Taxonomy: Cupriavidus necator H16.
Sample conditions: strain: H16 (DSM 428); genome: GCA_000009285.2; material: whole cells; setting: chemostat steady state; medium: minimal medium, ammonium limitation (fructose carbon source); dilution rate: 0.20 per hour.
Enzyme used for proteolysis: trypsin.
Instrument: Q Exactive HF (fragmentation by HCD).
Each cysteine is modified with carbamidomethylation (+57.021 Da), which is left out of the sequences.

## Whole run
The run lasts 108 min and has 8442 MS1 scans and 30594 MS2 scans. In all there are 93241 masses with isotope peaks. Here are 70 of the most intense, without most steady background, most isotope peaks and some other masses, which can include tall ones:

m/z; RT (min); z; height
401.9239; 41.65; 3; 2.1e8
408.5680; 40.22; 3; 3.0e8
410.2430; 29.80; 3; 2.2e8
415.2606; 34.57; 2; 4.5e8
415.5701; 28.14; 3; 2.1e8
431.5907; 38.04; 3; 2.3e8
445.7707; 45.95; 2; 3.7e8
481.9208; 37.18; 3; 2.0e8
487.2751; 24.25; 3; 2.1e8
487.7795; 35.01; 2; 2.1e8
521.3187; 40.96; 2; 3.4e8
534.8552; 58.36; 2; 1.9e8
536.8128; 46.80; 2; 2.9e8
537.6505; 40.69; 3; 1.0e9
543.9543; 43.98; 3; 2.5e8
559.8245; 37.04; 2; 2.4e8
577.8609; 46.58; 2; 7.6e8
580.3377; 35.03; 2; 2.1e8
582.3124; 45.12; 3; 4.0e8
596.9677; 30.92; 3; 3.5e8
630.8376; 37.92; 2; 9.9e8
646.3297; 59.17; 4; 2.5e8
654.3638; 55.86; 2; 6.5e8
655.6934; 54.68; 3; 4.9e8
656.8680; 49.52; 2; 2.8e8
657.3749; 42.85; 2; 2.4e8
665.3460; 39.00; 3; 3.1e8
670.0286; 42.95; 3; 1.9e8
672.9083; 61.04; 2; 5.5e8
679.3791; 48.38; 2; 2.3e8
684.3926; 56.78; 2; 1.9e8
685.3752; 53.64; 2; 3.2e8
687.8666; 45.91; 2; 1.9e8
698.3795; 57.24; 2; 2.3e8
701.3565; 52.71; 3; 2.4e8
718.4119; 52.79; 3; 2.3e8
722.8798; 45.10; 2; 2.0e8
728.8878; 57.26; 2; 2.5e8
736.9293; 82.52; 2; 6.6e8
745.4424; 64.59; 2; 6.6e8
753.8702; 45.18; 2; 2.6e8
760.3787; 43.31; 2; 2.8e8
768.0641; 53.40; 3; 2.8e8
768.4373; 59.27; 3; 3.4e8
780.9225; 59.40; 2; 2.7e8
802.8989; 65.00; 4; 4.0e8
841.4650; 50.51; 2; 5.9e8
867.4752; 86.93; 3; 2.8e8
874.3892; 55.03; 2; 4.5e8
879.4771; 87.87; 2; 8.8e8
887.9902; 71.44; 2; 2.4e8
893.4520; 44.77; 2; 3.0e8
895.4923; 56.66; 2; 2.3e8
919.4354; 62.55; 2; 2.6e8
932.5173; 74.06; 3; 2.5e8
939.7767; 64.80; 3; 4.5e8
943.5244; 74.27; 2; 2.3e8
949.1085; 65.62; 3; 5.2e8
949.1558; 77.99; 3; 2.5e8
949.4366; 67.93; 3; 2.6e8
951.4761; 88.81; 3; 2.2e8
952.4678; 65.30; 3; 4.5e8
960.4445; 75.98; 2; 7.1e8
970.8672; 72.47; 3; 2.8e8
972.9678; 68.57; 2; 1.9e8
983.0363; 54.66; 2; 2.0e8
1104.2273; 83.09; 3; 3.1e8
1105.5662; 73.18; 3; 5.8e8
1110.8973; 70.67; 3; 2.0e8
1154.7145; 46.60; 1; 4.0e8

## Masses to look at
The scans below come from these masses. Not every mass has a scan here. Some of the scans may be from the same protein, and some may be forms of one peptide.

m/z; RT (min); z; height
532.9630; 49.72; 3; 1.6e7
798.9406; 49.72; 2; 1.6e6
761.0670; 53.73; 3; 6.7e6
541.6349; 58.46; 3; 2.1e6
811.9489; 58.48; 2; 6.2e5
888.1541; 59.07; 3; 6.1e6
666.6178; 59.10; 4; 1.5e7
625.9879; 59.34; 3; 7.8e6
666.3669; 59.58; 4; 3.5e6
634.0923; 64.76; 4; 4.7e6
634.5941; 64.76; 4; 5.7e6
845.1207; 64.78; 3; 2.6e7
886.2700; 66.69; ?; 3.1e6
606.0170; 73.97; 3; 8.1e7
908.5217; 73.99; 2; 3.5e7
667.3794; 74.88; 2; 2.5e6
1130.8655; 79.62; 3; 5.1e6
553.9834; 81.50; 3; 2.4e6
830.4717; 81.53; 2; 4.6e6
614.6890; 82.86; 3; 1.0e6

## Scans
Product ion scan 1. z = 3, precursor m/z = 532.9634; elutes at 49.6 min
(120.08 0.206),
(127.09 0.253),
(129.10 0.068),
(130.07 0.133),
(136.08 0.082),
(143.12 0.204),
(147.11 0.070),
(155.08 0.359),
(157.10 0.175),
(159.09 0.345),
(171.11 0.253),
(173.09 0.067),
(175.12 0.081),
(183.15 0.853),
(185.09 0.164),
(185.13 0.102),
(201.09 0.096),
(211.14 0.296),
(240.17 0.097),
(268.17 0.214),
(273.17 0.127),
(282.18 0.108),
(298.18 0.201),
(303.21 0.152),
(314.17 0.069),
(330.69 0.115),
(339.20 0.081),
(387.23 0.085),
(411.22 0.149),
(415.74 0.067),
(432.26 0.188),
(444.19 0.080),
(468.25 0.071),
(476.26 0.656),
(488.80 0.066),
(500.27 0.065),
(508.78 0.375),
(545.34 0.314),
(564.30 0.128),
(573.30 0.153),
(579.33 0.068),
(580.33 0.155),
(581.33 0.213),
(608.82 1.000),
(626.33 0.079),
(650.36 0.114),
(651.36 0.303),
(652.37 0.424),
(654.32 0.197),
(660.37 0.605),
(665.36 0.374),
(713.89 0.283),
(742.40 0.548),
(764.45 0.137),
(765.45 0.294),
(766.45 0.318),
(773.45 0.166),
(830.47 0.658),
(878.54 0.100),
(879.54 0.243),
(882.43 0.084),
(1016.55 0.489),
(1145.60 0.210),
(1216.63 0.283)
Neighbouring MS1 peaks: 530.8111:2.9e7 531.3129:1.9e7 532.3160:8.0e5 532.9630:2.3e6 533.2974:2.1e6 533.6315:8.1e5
Interpretation: LGPIAEWGLDLERK [99%]
Protein: Ferredoxin--NADP reductase 2 (H16_A2592, Q0K8J6)
Peak annotations: {"y1+": 147.11, "y2+": 303.21, "y3+": 432.26, "y4+": 545.34, "y4++": 273.17, "y5+": 660.37, "y5++": 330.69, "y6+": 773.45, "y6++": 387.23, "y7+": 830.47, "y7++": 415.74, "y8+": 1016.55, "y8++": 508.78, "y9+": 1145.60, "y9++": 573.30, "y10+": 1216.63, "y10++": 608.82, "y11++": 665.36, "y12++": 713.89, "y12+++": 476.26, "y13++": 742.40, "b2+": 171.11, "b3+": 268.17, "b6+": 581.33, "y1-H2O+": 129.10, "y8-NH3++": 500.27, "y9-H2O++": 564.30, "a2+": 143.12, "a3+": 240.17, "int. GP-CO": 127.09, "int. GP": 155.08, "int. AE-CO": 173.09, "int. PI-CO": 183.15, "int. IA": 185.13, "int. AE": 201.09, "int. PI": 211.14, "int. PIA": 282.18, "int. IAE": 314.17, "int. GPIA": 339.20, "int. PIAE": 411.22, "int. AEWG": 444.19, "int. PIAEWG": 654.32, "imm. W": 159.09}

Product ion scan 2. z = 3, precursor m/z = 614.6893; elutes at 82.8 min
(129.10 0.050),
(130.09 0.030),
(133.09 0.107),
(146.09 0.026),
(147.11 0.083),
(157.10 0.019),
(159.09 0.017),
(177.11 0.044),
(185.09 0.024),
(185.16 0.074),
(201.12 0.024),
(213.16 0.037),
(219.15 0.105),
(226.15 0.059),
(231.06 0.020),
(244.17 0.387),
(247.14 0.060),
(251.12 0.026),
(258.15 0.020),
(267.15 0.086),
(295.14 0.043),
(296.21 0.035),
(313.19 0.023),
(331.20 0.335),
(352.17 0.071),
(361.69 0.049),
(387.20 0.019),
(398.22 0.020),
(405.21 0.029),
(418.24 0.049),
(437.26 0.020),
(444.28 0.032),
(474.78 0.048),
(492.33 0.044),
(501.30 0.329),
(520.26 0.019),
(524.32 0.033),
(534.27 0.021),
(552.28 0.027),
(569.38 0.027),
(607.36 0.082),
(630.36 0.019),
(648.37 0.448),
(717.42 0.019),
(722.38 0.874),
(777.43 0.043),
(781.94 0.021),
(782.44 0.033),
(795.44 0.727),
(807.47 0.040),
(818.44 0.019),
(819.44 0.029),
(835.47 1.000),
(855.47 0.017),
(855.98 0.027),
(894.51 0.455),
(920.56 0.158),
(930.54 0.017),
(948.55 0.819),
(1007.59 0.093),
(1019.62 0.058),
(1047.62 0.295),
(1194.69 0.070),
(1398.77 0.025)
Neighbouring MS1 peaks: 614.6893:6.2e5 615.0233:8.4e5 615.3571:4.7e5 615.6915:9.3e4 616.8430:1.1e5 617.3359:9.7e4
Interpretation: (+26)-RLPVDDLLVFFGLSPK [70%]
Protein: Ferredoxin--NADP reductase 2 (H16_A2592, Q0K8J6), if the peptide is right
Peak annotations: {"y1+": 147.11, "y2+": 244.17, "y3+": 331.20, "y4+": 444.28, "y5+": 501.30, "y6+": 648.37, "y7+": 795.44, "y7++": 398.22, "y8+": 894.51, "y9+": 1007.59, "b2+": 296.21, "b4+": 492.33, "b5+": 607.36, "b6+": 722.38, "b6++": 361.69, "b7+": 835.47, "b7++": 418.24, "b8+": 948.55, "b8++": 474.78, "b9+": 1047.62, "b9++": 524.32, "b10+": 1194.69, "b12+": 1398.77, "y1-H2O+": 129.10, "y1-NH3+": 130.09, "y2-H2O+": 226.15, "y3-H2O+": 313.19, "y3-H2O++": 157.10, "y6-H2O+": 630.36, "y7-H2O+": 777.43, "b7-NH3+": 818.44, "b8-H2O+": 930.54, "a7+": 807.47, "a8+": 920.56, "a9+": 1019.62, "int. SP": 185.09, "int. LV-CO": 185.16, "int. LS": 201.12, "int. LV": 213.16, "int. VF-CO": 219.15, "int. DD": 231.06, "int. VF": 247.14, "int. GLS": 258.15, "int. FF-CO": 267.15, "int. FF": 295.14, "int. FFG": 352.17, "int. FGLS": 405.21}

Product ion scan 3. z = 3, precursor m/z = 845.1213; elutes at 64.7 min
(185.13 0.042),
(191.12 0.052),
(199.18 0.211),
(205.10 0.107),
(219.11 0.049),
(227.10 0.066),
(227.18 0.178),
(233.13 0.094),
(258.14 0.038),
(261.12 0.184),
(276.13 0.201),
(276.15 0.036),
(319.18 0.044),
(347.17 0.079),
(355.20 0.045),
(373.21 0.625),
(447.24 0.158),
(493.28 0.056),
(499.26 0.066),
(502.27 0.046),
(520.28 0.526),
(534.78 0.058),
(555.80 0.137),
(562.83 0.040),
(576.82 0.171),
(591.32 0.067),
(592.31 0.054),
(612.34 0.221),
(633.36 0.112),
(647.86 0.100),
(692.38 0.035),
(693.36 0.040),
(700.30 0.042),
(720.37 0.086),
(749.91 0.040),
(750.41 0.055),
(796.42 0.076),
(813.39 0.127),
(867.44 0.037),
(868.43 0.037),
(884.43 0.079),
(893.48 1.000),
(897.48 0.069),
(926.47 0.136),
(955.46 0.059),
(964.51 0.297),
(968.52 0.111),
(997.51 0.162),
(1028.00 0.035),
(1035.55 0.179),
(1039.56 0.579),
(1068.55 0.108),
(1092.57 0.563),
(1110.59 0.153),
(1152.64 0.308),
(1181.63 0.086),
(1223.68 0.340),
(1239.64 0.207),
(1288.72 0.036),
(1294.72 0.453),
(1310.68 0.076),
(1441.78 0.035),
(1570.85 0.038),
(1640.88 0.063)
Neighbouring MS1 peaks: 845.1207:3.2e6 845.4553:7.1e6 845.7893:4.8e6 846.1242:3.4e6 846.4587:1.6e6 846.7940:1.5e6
Interpretation: LILSGFHEAALAAFGAAPYIFPEK [99%]
Protein: Ferredoxin--NADP reductase 2 (H16_A2592, Q0K8J6)
Peak annotations: {"y2+": 276.15, "y3+": 373.21, "y4+": 520.28, "y5+": 633.36, "y6+": 796.42, "y7+": 893.48, "y7++": 447.24, "y8+": 964.51, "y9+": 1035.55, "y10+": 1092.57, "y11+": 1239.64, "y12+": 1310.68, "b2+": 227.18, "b8+": 897.48, "b9+": 968.52, "b10+": 1039.56, "b11+": 1152.64, "b11++": 576.82, "b12+": 1223.68, "b12++": 612.34, "b13+": 1294.72, "b13++": 647.86, "b14+": 1441.78, "b15++": 749.91, "b17+": 1640.88, "y2-H2O+": 258.14, "y3-H2O+": 355.20, "y4-H2O+": 502.27, "a2+": 199.18, "int. AL": 185.13, "int. AF-CO": 191.12, "int. GF": 205.10, "int. AF": 219.11, "int. PE": 227.10, "int. PY-CO": 233.13, "int. PY": 261.12, "int. AFG": 276.13, "int. AAFG": 347.17, "b15++ 13C": 750.41}

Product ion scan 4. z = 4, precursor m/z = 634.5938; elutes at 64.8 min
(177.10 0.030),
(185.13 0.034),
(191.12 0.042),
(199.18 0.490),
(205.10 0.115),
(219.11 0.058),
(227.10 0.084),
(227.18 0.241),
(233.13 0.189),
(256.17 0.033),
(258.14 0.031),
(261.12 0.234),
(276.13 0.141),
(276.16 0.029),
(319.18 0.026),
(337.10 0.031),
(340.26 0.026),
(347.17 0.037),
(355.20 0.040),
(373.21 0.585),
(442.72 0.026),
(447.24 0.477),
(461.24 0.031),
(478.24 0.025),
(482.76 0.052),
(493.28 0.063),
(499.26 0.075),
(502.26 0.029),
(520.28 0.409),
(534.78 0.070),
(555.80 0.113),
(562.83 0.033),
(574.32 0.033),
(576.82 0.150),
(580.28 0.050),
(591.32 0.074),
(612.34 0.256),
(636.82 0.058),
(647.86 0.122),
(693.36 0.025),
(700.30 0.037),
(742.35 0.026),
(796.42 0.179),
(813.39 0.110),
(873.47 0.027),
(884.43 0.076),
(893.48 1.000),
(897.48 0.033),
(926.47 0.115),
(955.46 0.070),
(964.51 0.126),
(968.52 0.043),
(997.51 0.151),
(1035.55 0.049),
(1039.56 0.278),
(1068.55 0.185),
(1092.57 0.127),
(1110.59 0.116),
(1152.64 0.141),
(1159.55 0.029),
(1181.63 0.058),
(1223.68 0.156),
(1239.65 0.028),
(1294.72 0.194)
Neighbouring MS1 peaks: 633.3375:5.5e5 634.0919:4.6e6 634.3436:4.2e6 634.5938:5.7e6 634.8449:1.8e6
Interpretation: LILSGFHEAALAAFGAAPYIFPEK selected as M+2 [99%]
Protein: Ferredoxin--NADP reductase 2 (H16_A2592, Q0K8J6)
Peak annotations: {"y2+": 276.16, "y3+": 373.21, "y4+": 520.28, "y6+": 796.42, "y7+": 893.48, "y7++": 447.24, "y8+": 964.51, "y8++": 482.76, "y9+": 1035.55, "y10+": 1092.57, "y11+": 1239.65, "b2+": 227.18, "b3+": 340.26, "b8+": 897.48, "b9+": 968.52, "b10+": 1039.56, "b11+": 1152.64, "b11++": 576.82, "b12+": 1223.68, "b12++": 612.34, "b13+": 1294.72, "b13++": 647.86, "y2-H2O+": 258.14, "y3-H2O+": 355.20, "y4-H2O+": 502.26, "a2+": 199.18, "int. GF-CO": 177.10, "int. AL": 185.13, "int. AF-CO": 191.12, "int. GF": 205.10, "int. AF": 219.11, "int. PE": 227.10, "int. PY-CO": 233.13, "int. AAL": 256.17, "int. PY": 261.12, "int. AFG": 276.13, "int. AAFG": 347.17}

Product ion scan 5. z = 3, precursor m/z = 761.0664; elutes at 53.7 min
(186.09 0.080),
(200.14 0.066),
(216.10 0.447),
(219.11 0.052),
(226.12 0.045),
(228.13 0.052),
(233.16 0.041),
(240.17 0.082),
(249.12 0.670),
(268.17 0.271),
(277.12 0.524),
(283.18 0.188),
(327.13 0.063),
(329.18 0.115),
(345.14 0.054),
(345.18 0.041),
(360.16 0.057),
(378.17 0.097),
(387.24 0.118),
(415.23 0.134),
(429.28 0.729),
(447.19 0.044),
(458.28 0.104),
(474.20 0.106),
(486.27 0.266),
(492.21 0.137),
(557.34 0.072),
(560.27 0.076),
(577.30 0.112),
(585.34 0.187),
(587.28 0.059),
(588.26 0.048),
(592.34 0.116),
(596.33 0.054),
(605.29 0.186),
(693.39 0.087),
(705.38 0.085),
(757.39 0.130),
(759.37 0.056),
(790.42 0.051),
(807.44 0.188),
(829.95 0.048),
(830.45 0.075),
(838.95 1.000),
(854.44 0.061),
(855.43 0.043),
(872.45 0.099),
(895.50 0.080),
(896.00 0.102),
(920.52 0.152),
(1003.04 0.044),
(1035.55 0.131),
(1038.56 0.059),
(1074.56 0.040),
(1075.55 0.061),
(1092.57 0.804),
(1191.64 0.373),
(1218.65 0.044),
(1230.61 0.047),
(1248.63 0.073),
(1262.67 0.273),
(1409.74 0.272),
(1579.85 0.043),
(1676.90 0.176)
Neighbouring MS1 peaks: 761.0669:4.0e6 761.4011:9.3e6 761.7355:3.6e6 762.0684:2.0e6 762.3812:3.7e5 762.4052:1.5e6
Interpretation: FETNIPGIFAVGDINTYPGKK [99%]
Protein: Ferredoxin--NADP reductase 2 (H16_A2592, Q0K8J6)
Peak annotations: {"y4+": 429.28, "y5+": 592.34, "y6+": 693.39, "y7+": 807.44, "y8+": 920.52, "y9+": 1035.55, "y10+": 1092.57, "y11+": 1191.64, "y12+": 1262.67, "y13+": 1409.74, "y13++": 705.38, "y15+": 1579.85, "y15++": 790.42, "y16+": 1676.90, "y16++": 838.95, "y17++": 895.50, "y19++": 1003.04, "b2+": 277.12, "b3+": 378.17, "b4+": 492.21, "b5+": 605.29, "b7+": 759.37, "b8+": 872.45, "y10-H2O+": 1074.56, "y10-NH3+": 1075.55, "y16-H2O++": 829.95, "y16-NH3++": 830.45, "b3-H2O+": 360.16, "b4-H2O+": 474.20, "b5-H2O+": 587.28, "b5-NH3+": 588.26, "b8-H2O+": 854.44, "b8-NH3+": 855.43, "a2+": 249.12, "a5+": 577.30, "int. NI-CO": 200.14, "int. TN": 216.10, "int. FA": 219.11, "int. NI": 228.13, "int. IPG": 268.17, "int. PGK": 283.18, "int. ETN-H2O": 327.13, "int. TNI": 329.18, "int. ETN": 345.14, "int. PGIF": 415.23, "int. PGIFA": 486.27, "int. PGIFAV": 585.34, "y17++ 13C": 896.00}

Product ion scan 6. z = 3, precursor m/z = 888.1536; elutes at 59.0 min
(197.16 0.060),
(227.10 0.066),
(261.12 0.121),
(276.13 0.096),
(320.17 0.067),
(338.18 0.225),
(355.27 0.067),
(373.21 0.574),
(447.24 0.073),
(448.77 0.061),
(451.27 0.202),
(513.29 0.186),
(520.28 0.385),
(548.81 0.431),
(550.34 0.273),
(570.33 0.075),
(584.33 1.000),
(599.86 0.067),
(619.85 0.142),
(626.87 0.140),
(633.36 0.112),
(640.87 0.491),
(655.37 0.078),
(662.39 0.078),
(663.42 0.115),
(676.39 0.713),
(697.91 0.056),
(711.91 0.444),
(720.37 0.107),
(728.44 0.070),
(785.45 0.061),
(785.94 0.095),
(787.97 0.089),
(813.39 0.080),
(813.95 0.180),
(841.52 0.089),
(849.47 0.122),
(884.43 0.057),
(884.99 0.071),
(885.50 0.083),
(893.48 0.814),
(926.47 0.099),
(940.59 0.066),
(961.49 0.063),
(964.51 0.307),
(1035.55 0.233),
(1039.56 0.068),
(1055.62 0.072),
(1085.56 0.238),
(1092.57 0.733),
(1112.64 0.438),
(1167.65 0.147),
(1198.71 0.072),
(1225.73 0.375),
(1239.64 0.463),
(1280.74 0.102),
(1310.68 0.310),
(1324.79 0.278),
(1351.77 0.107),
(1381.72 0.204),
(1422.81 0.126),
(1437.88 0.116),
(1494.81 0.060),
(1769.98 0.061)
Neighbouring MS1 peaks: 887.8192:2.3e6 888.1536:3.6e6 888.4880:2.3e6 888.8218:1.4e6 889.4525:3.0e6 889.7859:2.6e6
Interpretation: KLILSGFHEAALAAFGAAPYIFPEK selected as M+1 [99%]
Protein: Ferredoxin--NADP reductase 2 (H16_A2592, Q0K8J6)
Peak annotations: {"y3+": 373.21, "y4+": 520.28, "y5+": 633.36, "y7+": 893.48, "y7++": 447.24, "y8+": 964.51, "y9+": 1035.55, "y10+": 1092.57, "y11+": 1239.64, "y12+": 1310.68, "y13+": 1381.72, "y14+": 1494.81, "b3+": 355.27, "b8++": 448.77, "b9++": 513.29, "b10++": 548.81, "b11+": 1167.65, "b11++": 584.33, "b12+": 1280.74, "b12++": 640.87, "b13+": 1351.77, "b13++": 676.39, "b14+": 1422.81, "b14++": 711.91, "b16++": 813.95, "b17++": 849.47, "b18++": 884.99, "int. PE": 227.10, "int. PY": 261.12, "int. AFG": 276.13}

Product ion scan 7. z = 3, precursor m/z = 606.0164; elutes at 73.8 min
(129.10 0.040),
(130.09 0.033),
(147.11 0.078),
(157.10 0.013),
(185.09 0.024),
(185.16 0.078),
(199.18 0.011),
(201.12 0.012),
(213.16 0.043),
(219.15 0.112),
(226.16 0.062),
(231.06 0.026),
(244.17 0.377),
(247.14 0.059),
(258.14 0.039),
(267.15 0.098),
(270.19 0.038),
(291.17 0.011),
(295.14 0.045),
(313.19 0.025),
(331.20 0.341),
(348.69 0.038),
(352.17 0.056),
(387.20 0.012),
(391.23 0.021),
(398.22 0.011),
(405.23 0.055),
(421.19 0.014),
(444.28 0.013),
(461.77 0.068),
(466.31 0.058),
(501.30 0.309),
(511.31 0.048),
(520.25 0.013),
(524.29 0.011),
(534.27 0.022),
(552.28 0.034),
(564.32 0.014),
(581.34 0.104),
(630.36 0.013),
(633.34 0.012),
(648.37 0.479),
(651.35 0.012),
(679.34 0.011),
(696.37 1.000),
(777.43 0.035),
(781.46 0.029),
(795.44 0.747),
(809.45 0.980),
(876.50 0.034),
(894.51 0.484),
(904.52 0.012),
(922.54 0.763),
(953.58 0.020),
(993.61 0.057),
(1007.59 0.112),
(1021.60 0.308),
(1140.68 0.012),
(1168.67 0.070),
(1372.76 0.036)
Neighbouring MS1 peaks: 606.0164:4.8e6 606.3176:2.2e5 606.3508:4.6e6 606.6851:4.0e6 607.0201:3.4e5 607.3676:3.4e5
Interpretation: RLPVDDLLVFFGLSPK [99%]
Protein: Ferredoxin--NADP reductase 2 (H16_A2592, Q0K8J6)
Peak annotations: {"y1+": 147.11, "y2+": 244.17, "y3+": 331.20, "y4+": 444.28, "y5+": 501.30, "y6+": 648.37, "y7+": 795.44, "y7++": 398.22, "y8+": 894.51, "y9+": 1007.59, "b2+": 270.19, "b4+": 466.31, "b5+": 581.34, "b5++": 291.17, "b6+": 696.37, "b6++": 348.69, "b7+": 809.45, "b7++": 405.23, "b8+": 922.54, "b8++": 461.77, "b9+": 1021.60, "b9++": 511.31, "b10+": 1168.67, "b12+": 1372.76, "y1-H2O+": 129.10, "y1-NH3+": 130.09, "y2-H2O+": 226.16, "y3-H2O+": 313.19, "y3-H2O++": 157.10, "y6-H2O+": 630.36, "y7-H2O+": 777.43, "y8-H2O+": 876.50, "b5-NH3+": 564.32, "b6-NH3+": 679.34, "b8-H2O+": 904.52, "a7+": 781.46, "a9+": 993.61, "a10+": 1140.68, "int. SP": 185.09, "int. LV-CO": 185.16, "int. LS": 201.12, "int. LV": 213.16, "int. VF-CO": 219.15, "int. DD": 231.06, "int. VF": 247.14, "int. GLS": 258.14, "int. FF-CO": 267.15, "int. FF": 295.14, "int. FFG": 352.17}

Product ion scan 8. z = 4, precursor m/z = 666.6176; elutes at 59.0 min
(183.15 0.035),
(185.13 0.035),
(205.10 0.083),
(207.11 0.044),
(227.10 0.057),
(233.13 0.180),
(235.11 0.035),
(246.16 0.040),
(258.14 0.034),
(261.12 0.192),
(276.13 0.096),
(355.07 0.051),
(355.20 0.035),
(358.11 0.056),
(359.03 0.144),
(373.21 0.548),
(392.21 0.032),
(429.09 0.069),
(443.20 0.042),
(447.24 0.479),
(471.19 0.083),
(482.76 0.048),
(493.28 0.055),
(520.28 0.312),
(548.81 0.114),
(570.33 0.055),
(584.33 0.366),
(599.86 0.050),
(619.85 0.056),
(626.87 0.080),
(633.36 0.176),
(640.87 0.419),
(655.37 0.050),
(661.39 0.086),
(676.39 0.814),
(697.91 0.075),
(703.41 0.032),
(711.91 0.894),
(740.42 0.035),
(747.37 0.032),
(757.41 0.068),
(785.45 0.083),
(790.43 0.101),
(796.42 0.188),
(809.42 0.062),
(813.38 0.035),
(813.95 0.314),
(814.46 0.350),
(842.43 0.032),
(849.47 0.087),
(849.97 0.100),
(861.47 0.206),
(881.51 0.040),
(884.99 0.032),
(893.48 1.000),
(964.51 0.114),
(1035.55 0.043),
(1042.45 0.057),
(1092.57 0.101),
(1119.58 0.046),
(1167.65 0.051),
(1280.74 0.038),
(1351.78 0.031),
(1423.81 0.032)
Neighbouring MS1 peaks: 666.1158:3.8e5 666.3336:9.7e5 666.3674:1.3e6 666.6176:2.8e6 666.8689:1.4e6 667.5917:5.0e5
Interpretation: KLILSGFHEAALAAFGAAPYIFPEK selected as M+2 [99%]
Protein: Ferredoxin--NADP reductase 2 (H16_A2592, Q0K8J6)
Peak annotations: {"y3+": 373.21, "y4+": 520.28, "y5+": 633.36, "y6+": 796.42, "y7+": 893.48, "y7++": 447.24, "y8+": 964.51, "y8++": 482.76, "y9+": 1035.55, "y10+": 1092.57, "b10++": 548.81, "b11+": 1167.65, "b11++": 584.33, "b12+": 1280.74, "b12++": 640.87, "b13+": 1351.78, "b13++": 676.39, "b14++": 711.91, "b15++": 785.45, "b16++": 813.95, "b17++": 849.47, "b18++": 884.99, "y2-H2O+": 258.14, "y3-H2O+": 355.20, "int. AL": 185.13, "int. GF": 205.10, "int. PE": 227.10, "int. PY-CO": 233.13, "int. PY": 261.12, "int. AFG": 276.13, "int. PYIFPE": 747.37, "b16++ 13C": 814.46, "b17++ 13C": 849.97}

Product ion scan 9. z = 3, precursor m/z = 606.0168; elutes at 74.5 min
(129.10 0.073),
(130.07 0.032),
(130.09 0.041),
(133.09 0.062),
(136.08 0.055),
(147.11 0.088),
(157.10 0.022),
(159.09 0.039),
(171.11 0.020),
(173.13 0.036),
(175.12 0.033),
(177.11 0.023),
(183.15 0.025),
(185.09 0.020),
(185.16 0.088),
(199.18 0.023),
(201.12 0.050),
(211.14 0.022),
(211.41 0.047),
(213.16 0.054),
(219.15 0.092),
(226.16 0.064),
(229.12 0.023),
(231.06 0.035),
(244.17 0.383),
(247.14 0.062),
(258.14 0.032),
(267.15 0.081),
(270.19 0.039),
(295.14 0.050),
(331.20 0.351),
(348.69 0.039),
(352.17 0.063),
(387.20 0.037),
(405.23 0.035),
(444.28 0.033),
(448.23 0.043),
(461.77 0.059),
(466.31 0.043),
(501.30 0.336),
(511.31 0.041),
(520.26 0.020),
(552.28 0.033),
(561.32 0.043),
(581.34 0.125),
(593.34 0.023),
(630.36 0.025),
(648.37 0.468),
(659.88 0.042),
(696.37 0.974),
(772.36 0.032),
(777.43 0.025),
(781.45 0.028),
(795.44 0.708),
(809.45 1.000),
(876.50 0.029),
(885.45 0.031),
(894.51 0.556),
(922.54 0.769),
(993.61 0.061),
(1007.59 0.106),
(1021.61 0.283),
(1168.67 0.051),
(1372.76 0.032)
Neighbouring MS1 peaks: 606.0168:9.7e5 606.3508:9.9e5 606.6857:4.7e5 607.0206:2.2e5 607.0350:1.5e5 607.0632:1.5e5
The same precursor as scan 7. The peaks in common include scan 7's y2+, y3+, y4+, y5+, y6+, y7+, y8+ and y9+.
Interpretation: RLPVDDLLVFFGLSPK [99%]
Protein: Ferredoxin--NADP reductase 2 (H16_A2592, Q0K8J6)
Peak annotations: {"y1+": 147.11, "y2+": 244.17, "y3+": 331.20, "y4+": 444.28, "y5+": 501.30, "y6+": 648.37, "y7+": 795.44, "y8+": 894.51, "y9+": 1007.59, "b2+": 270.19, "b4+": 466.31, "b5+": 581.34, "b6+": 696.37, "b6++": 348.69, "b7+": 809.45, "b7++": 405.23, "b8+": 922.54, "b8++": 461.77, "b9+": 1021.61, "b9++": 511.31, "b10+": 1168.67, "b12+": 1372.76, "y1-H2O+": 129.10, "y1-NH3+": 130.09, "y2-H2O+": 226.16, "y3-H2O++": 157.10, "y6-H2O+": 630.36, "y7-H2O+": 777.43, "y8-H2O+": 876.50, "b3-H2O++": 175.12, "a7+": 781.45, "a9+": 993.61, "int. GL": 171.11, "int. LS-CO": 173.13, "int. LP-CO": 183.15, "int. SP": 185.09, "int. LV-CO": 185.16, "int. LS": 201.12, "int. LP": 211.14, "int. LV": 213.16, "int. VF-CO": 219.15, "int. DL": 229.12, "int. DD": 231.06, "int. VF": 247.14, "int. GLS": 258.14, "int. FF-CO": 267.15, "int. FF": 295.14, "int. FFG": 352.17}

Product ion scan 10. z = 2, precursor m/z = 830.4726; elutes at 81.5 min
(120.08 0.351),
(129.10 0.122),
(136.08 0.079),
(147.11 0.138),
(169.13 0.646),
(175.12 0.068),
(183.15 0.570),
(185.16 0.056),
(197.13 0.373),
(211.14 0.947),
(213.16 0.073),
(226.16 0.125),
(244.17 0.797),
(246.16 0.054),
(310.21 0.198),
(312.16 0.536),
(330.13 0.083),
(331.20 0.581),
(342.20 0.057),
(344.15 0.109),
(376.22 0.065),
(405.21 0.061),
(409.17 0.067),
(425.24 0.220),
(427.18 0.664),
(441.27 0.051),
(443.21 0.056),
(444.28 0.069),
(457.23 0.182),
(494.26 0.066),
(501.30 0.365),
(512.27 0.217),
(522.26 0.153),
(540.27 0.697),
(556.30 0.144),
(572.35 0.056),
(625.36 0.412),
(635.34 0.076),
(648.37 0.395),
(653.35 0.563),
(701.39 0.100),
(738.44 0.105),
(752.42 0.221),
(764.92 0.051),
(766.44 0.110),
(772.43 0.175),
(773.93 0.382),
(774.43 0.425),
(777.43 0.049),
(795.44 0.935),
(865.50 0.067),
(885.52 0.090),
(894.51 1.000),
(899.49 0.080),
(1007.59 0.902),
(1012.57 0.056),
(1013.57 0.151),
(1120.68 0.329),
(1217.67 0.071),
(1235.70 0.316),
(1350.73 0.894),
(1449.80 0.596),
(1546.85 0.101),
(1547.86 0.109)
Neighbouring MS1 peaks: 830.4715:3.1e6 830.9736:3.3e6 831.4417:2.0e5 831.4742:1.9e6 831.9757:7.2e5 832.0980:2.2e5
Relative to scan 7, this peptide measures about 156.10 Da lighter. The peaks in common include scan 7's y2+, y3+, y4+, y5+, y6+, y7+, y8+ and y9+. Moved by the same mass: scan 7's b4+ to 310.21 (b3+ here), b5+ to 425.24 (b4+ here), b6+ to 540.27 (b5+ here), b7+ to 653.35 (b6+ here), b8+ to 766.44 (b7+ here).
Interpretation: LPVDDLLVFFGLSPK [99%]
Protein: Ferredoxin--NADP reductase 2 (H16_A2592, Q0K8J6)
Peak annotations: {"y1+": 147.11, "y2+": 244.17, "y3+": 331.20, "y4+": 444.28, "y5+": 501.30, "y6+": 648.37, "y7+": 795.44, "y8+": 894.51, "y9+": 1007.59, "y10+": 1120.68, "y11+": 1235.70, "y12+": 1350.73, "y13+": 1449.80, "y14+": 1546.85, "y14++": 773.93, "b2+": 211.14, "b3+": 310.21, "b4+": 425.24, "b5+": 540.27, "b6+": 653.35, "b7+": 766.44, "b8+": 865.50, "b9+": 1012.57, "y1-H2O+": 129.10, "y2-H2O+": 226.16, "y7-H2O+": 777.43, "y14-H2O++": 764.92, "b5-H2O+": 522.26, "b6-H2O+": 635.34, "a2+": 183.15, "a5+": 512.27, "a6+": 625.36, "a7+": 738.44, "int. PV-CO": 169.13, "int. LV-CO": 185.16, "int. PV": 197.13, "int. LV": 213.16, "int. PVD": 312.16, "int. VDD": 330.13, "int. DLL": 342.20, "int. DDL": 344.15, "int. FGLS": 405.21, "int. PVDD": 427.18, "int. DLLV": 441.27, "int. VDDL": 443.21, "int. DDLL": 457.23, "imm. F": 120.08, "y14++ 13C": 774.43, "y14+ 13C": 1547.86}

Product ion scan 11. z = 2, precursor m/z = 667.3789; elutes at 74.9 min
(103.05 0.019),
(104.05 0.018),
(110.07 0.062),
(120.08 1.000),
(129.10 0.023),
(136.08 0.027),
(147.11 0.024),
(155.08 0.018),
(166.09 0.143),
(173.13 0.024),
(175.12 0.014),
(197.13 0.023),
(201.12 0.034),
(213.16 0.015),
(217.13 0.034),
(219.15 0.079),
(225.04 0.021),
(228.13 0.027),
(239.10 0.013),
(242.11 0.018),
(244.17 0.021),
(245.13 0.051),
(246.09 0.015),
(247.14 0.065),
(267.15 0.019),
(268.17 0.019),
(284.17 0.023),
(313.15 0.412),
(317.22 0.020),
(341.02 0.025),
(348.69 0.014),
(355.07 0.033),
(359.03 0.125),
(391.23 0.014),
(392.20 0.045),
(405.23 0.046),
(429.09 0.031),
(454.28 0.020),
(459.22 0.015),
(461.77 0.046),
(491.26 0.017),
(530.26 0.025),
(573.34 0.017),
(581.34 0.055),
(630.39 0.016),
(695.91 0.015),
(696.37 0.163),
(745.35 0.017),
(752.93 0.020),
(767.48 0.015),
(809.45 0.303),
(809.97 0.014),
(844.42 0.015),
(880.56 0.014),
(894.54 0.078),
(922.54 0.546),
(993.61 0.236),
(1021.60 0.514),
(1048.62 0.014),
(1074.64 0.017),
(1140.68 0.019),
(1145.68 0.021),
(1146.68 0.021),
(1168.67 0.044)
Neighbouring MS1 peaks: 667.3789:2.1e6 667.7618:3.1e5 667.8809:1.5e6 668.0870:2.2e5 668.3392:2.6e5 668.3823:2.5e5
Compared with scan 7, this peptide measures about 482.28 Da lighter. The peaks in common include scan 7's b6+, b6++, b7+, b7++, b8+, b8++, b9+ and b10+. Shifted by that mass: that scan's y6+ to 166.09 (y1+ here), y7+ to 313.15 (y2+ here).
Interpretation: RLPVDDLLVFF [99%]
Protein: Ferredoxin--NADP reductase 2 (H16_A2592, Q0K8J6)
Peak annotations: {"y1+": 166.09, "y2+": 313.15, "b5+": 581.34, "b6+": 696.37, "b6++": 348.69, "b7+": 809.45, "b7++": 405.23, "b8+": 922.54, "b8++": 461.77, "b9+": 1021.60, "b10+": 1168.67, "a8+": 894.54, "a9+": 993.61, "a10+": 1140.68, "int. PV": 197.13, "int. LV": 213.16, "int. VF-CO": 219.15, "int. VF": 247.14, "imm. F": 120.08}

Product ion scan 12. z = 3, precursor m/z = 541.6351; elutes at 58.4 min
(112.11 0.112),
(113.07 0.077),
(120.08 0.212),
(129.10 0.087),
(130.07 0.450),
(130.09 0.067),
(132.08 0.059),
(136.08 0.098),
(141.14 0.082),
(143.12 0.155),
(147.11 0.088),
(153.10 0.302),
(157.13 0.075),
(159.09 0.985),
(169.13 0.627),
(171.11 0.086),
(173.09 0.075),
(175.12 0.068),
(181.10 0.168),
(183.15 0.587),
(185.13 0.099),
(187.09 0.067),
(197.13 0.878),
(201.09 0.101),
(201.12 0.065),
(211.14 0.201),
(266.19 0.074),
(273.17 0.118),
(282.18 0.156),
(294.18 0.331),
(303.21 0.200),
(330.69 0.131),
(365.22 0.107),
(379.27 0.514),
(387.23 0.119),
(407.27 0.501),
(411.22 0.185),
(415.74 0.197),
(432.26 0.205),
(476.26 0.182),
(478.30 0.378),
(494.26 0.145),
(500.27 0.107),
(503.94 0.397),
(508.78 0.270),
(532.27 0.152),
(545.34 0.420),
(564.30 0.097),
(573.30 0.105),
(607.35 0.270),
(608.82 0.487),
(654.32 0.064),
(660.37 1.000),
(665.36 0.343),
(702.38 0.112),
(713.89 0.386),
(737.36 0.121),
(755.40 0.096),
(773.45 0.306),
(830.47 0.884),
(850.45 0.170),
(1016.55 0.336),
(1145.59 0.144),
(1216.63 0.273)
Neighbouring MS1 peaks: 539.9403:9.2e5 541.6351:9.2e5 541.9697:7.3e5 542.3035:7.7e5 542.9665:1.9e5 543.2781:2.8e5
Against scan 1, the neutral mass is about 26.02 Da heavier. Recurring here: that scan's y8++, y9+, y9++, y10+, y10++, y11++, y12++ and y12+++. Shifted by that mass: scan 1's b2+ to 197.13, b3+ to 294.18, b6+ to 607.35.
Interpretation: (+26)-LGPIAEWGLDLERK [85%]
Protein: Ferredoxin--NADP reductase 2 (H16_A2592, Q0K8J6)
Peak annotations: {"y1+": 147.11, "y2+": 303.21, "y3+": 432.26, "y4+": 545.34, "y4++": 273.17, "y5+": 660.37, "y5++": 330.69, "y6+": 773.45, "y6++": 387.23, "y7+": 830.47, "y7++": 415.74, "y8+": 1016.55, "y8++": 508.78, "y9+": 1145.59, "y9++": 573.30, "y10+": 1216.63, "y10++": 608.82, "y11++": 665.36, "y12++": 713.89, "y12+++": 476.26, "b2+": 197.13, "b3+": 294.18, "b4+": 407.27, "b5+": 478.30, "b6+": 607.35, "b8+": 850.45, "y1-H2O+": 129.10, "y1-NH3+": 130.09, "y8-NH3++": 500.27, "y9-H2O++": 564.30, "a1+": 112.11, "a2+": 169.13, "a3+": 266.19, "a4+": 379.27, "int. GL-CO": 143.12, "int. IA-CO": 157.13, "int. GL": 171.11, "int. AE-CO": 173.09, "int. PI-CO": 183.15, "int. IA": 185.13, "int. AE": 201.09, "int. PI": 211.14, "int. PIA": 282.18, "int. PIAE": 411.22, "int. PIAEWG": 654.32, "imm. W": 159.09}

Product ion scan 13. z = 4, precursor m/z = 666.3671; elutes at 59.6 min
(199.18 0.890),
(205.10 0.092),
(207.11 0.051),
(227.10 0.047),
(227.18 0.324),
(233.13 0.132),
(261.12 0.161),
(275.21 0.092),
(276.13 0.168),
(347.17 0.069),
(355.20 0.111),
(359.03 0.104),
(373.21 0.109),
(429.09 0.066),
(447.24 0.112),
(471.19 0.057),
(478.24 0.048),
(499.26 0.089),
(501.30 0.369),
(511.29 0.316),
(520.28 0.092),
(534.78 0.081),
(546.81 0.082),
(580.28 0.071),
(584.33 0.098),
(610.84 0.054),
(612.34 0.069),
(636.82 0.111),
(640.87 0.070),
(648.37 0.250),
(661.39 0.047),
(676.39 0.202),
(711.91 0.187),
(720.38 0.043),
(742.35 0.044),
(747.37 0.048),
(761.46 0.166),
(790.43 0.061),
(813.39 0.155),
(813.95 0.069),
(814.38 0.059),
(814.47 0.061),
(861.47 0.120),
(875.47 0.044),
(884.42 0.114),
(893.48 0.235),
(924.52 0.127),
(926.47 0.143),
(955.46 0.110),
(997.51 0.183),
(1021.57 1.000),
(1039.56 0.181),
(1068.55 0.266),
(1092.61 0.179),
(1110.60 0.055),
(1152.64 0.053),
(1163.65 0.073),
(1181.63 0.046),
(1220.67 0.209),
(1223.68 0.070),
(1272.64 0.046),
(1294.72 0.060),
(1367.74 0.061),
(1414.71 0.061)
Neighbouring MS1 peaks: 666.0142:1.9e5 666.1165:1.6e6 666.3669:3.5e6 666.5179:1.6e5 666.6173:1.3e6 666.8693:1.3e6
Interpretation: LILSGFHEAALAAFGAAPYIFPEKK selected as M+1 [99%]
Protein: Ferredoxin--NADP reductase 2 (H16_A2592, Q0K8J6)
Peak annotations: {"y2+": 275.21, "y4+": 501.30, "y5+": 648.37, "y6+": 761.46, "y7+": 924.52, "y8+": 1021.57, "y8++": 511.29, "y9+": 1092.61, "y9++": 546.81, "y10+": 1163.65, "y11+": 1220.67, "y11++": 610.84, "y12+": 1367.74, "b2+": 227.18, "b10+": 1039.56, "b10++": 520.28, "b11+": 1152.64, "b12+": 1223.68, "b12++": 612.34, "b13+": 1294.72, "a2+": 199.18, "int. GF": 205.10, "int. PE": 227.10, "int. PY-CO": 233.13, "int. PY": 261.12, "int. AFG": 276.13, "int. AAFG": 347.17, "int. PEK": 355.20, "int. PYIFPE": 747.37}

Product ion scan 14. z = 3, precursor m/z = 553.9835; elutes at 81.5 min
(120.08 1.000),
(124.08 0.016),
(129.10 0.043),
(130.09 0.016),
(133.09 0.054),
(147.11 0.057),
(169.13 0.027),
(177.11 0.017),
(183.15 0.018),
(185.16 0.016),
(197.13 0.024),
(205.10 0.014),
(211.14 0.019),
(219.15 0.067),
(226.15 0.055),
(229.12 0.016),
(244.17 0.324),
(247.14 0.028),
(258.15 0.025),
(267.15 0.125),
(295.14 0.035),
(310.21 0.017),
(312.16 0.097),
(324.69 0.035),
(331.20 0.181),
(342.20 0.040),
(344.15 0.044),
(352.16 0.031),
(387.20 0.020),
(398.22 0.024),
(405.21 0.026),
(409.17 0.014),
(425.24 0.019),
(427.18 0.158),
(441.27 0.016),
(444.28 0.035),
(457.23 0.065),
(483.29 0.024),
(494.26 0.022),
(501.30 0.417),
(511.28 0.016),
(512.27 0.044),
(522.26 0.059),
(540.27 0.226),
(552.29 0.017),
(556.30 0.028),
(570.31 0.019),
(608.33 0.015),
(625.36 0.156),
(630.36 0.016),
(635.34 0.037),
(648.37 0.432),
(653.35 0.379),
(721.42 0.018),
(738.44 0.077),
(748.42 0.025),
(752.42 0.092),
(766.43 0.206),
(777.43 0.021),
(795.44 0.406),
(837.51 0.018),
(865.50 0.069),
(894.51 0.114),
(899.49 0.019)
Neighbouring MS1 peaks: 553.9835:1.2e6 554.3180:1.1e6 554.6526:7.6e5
The same neutral mass as scan 10, in a different charge state and at about the same time. Recurring here: that scan's y1+, y2+, y3+, y4+, y5+, y6+, y7+ and y8+.
Interpretation: LPVDDLLVFFGLSPK [99%]
Protein: Ferredoxin--NADP reductase 2 (H16_A2592, Q0K8J6)
Peak annotations: {"y1+": 147.11, "y2+": 244.17, "y3+": 331.20, "y4+": 444.28, "y5+": 501.30, "y6+": 648.37, "y6++": 324.69, "y7+": 795.44, "y7++": 398.22, "y8+": 894.51, "b2+": 211.14, "b3+": 310.21, "b4+": 425.24, "b5+": 540.27, "b6+": 653.35, "b7+": 766.43, "b8+": 865.50, "y1-H2O+": 129.10, "y1-NH3+": 130.09, "y2-H2O+": 226.15, "y5-H2O+": 483.29, "y6-H2O+": 630.36, "y7-H2O+": 777.43, "b5-H2O+": 522.26, "b6-H2O+": 635.34, "b7-H2O+": 748.42, "a2+": 183.15, "a5+": 512.27, "a6+": 625.36, "a7+": 738.44, "a8+": 837.51, "int. PV-CO": 169.13, "int. PV": 197.13, "int. FG": 205.10, "int. VF-CO": 219.15, "int. DL": 229.12, "int. VF": 247.14, "int. GLS": 258.15, "int. FF-CO": 267.15, "int. FF": 295.14, "int. PVD": 312.16, "int. DLL": 342.20, "int. DDL": 344.15, "int. FFG": 352.16, "int. FGLS": 405.21, "int. PVDD": 427.18, "int. DLLV": 441.27, "int. DDLL": 457.23, "imm. F": 120.08}

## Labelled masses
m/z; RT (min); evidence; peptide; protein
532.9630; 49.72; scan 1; LGPIAEWGLDLERK; H16_A2592
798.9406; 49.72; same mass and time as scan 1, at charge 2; LGPIAEWGLDLERK; H16_A2592
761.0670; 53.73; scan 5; FETNIPGIFAVGDINTYPGKK; H16_A2592
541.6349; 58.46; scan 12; (+26)-LGPIAEWGLDLERK; H16_A2592
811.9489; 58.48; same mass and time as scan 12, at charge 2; (+26)-LGPIAEWGLDLERK; H16_A2592
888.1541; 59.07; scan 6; KLILSGFHEAALAAFGAAPYIFPEK selected as M+1; H16_A2592
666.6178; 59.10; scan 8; KLILSGFHEAALAAFGAAPYIFPEK selected as M+2; H16_A2592
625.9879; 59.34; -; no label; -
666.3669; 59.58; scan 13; LILSGFHEAALAAFGAAPYIFPEKK selected as M+1; H16_A2592
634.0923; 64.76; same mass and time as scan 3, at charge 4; LILSGFHEAALAAFGAAPYIFPEK; H16_A2592
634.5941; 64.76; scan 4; LILSGFHEAALAAFGAAPYIFPEK selected as M+2; H16_A2592
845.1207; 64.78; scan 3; LILSGFHEAALAAFGAAPYIFPEK; H16_A2592
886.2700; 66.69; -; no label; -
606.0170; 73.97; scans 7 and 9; RLPVDDLLVFFGLSPK; H16_A2592
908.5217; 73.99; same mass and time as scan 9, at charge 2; RLPVDDLLVFFGLSPK; H16_A2592
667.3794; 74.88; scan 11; RLPVDDLLVFF; H16_A2592
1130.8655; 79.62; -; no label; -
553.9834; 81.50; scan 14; LPVDDLLVFFGLSPK; H16_A2592
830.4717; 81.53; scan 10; LPVDDLLVFFGLSPK; H16_A2592
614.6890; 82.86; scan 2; (+26)-RLPVDDLLVFFGLSPK (uncertain); H16_A2592, if the peptide is right

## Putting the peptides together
- Scans 1, 3, 4, 5, 6, 7, 8, 9, 10, 11, 12, 13 and 14: 8 peptides of Ferredoxin--NADP reductase 2 (H16_A2592, Q0K8J6). These scans cover residues 261-290 and 299-345 of its 369 residues. Scan 2 may belong here too.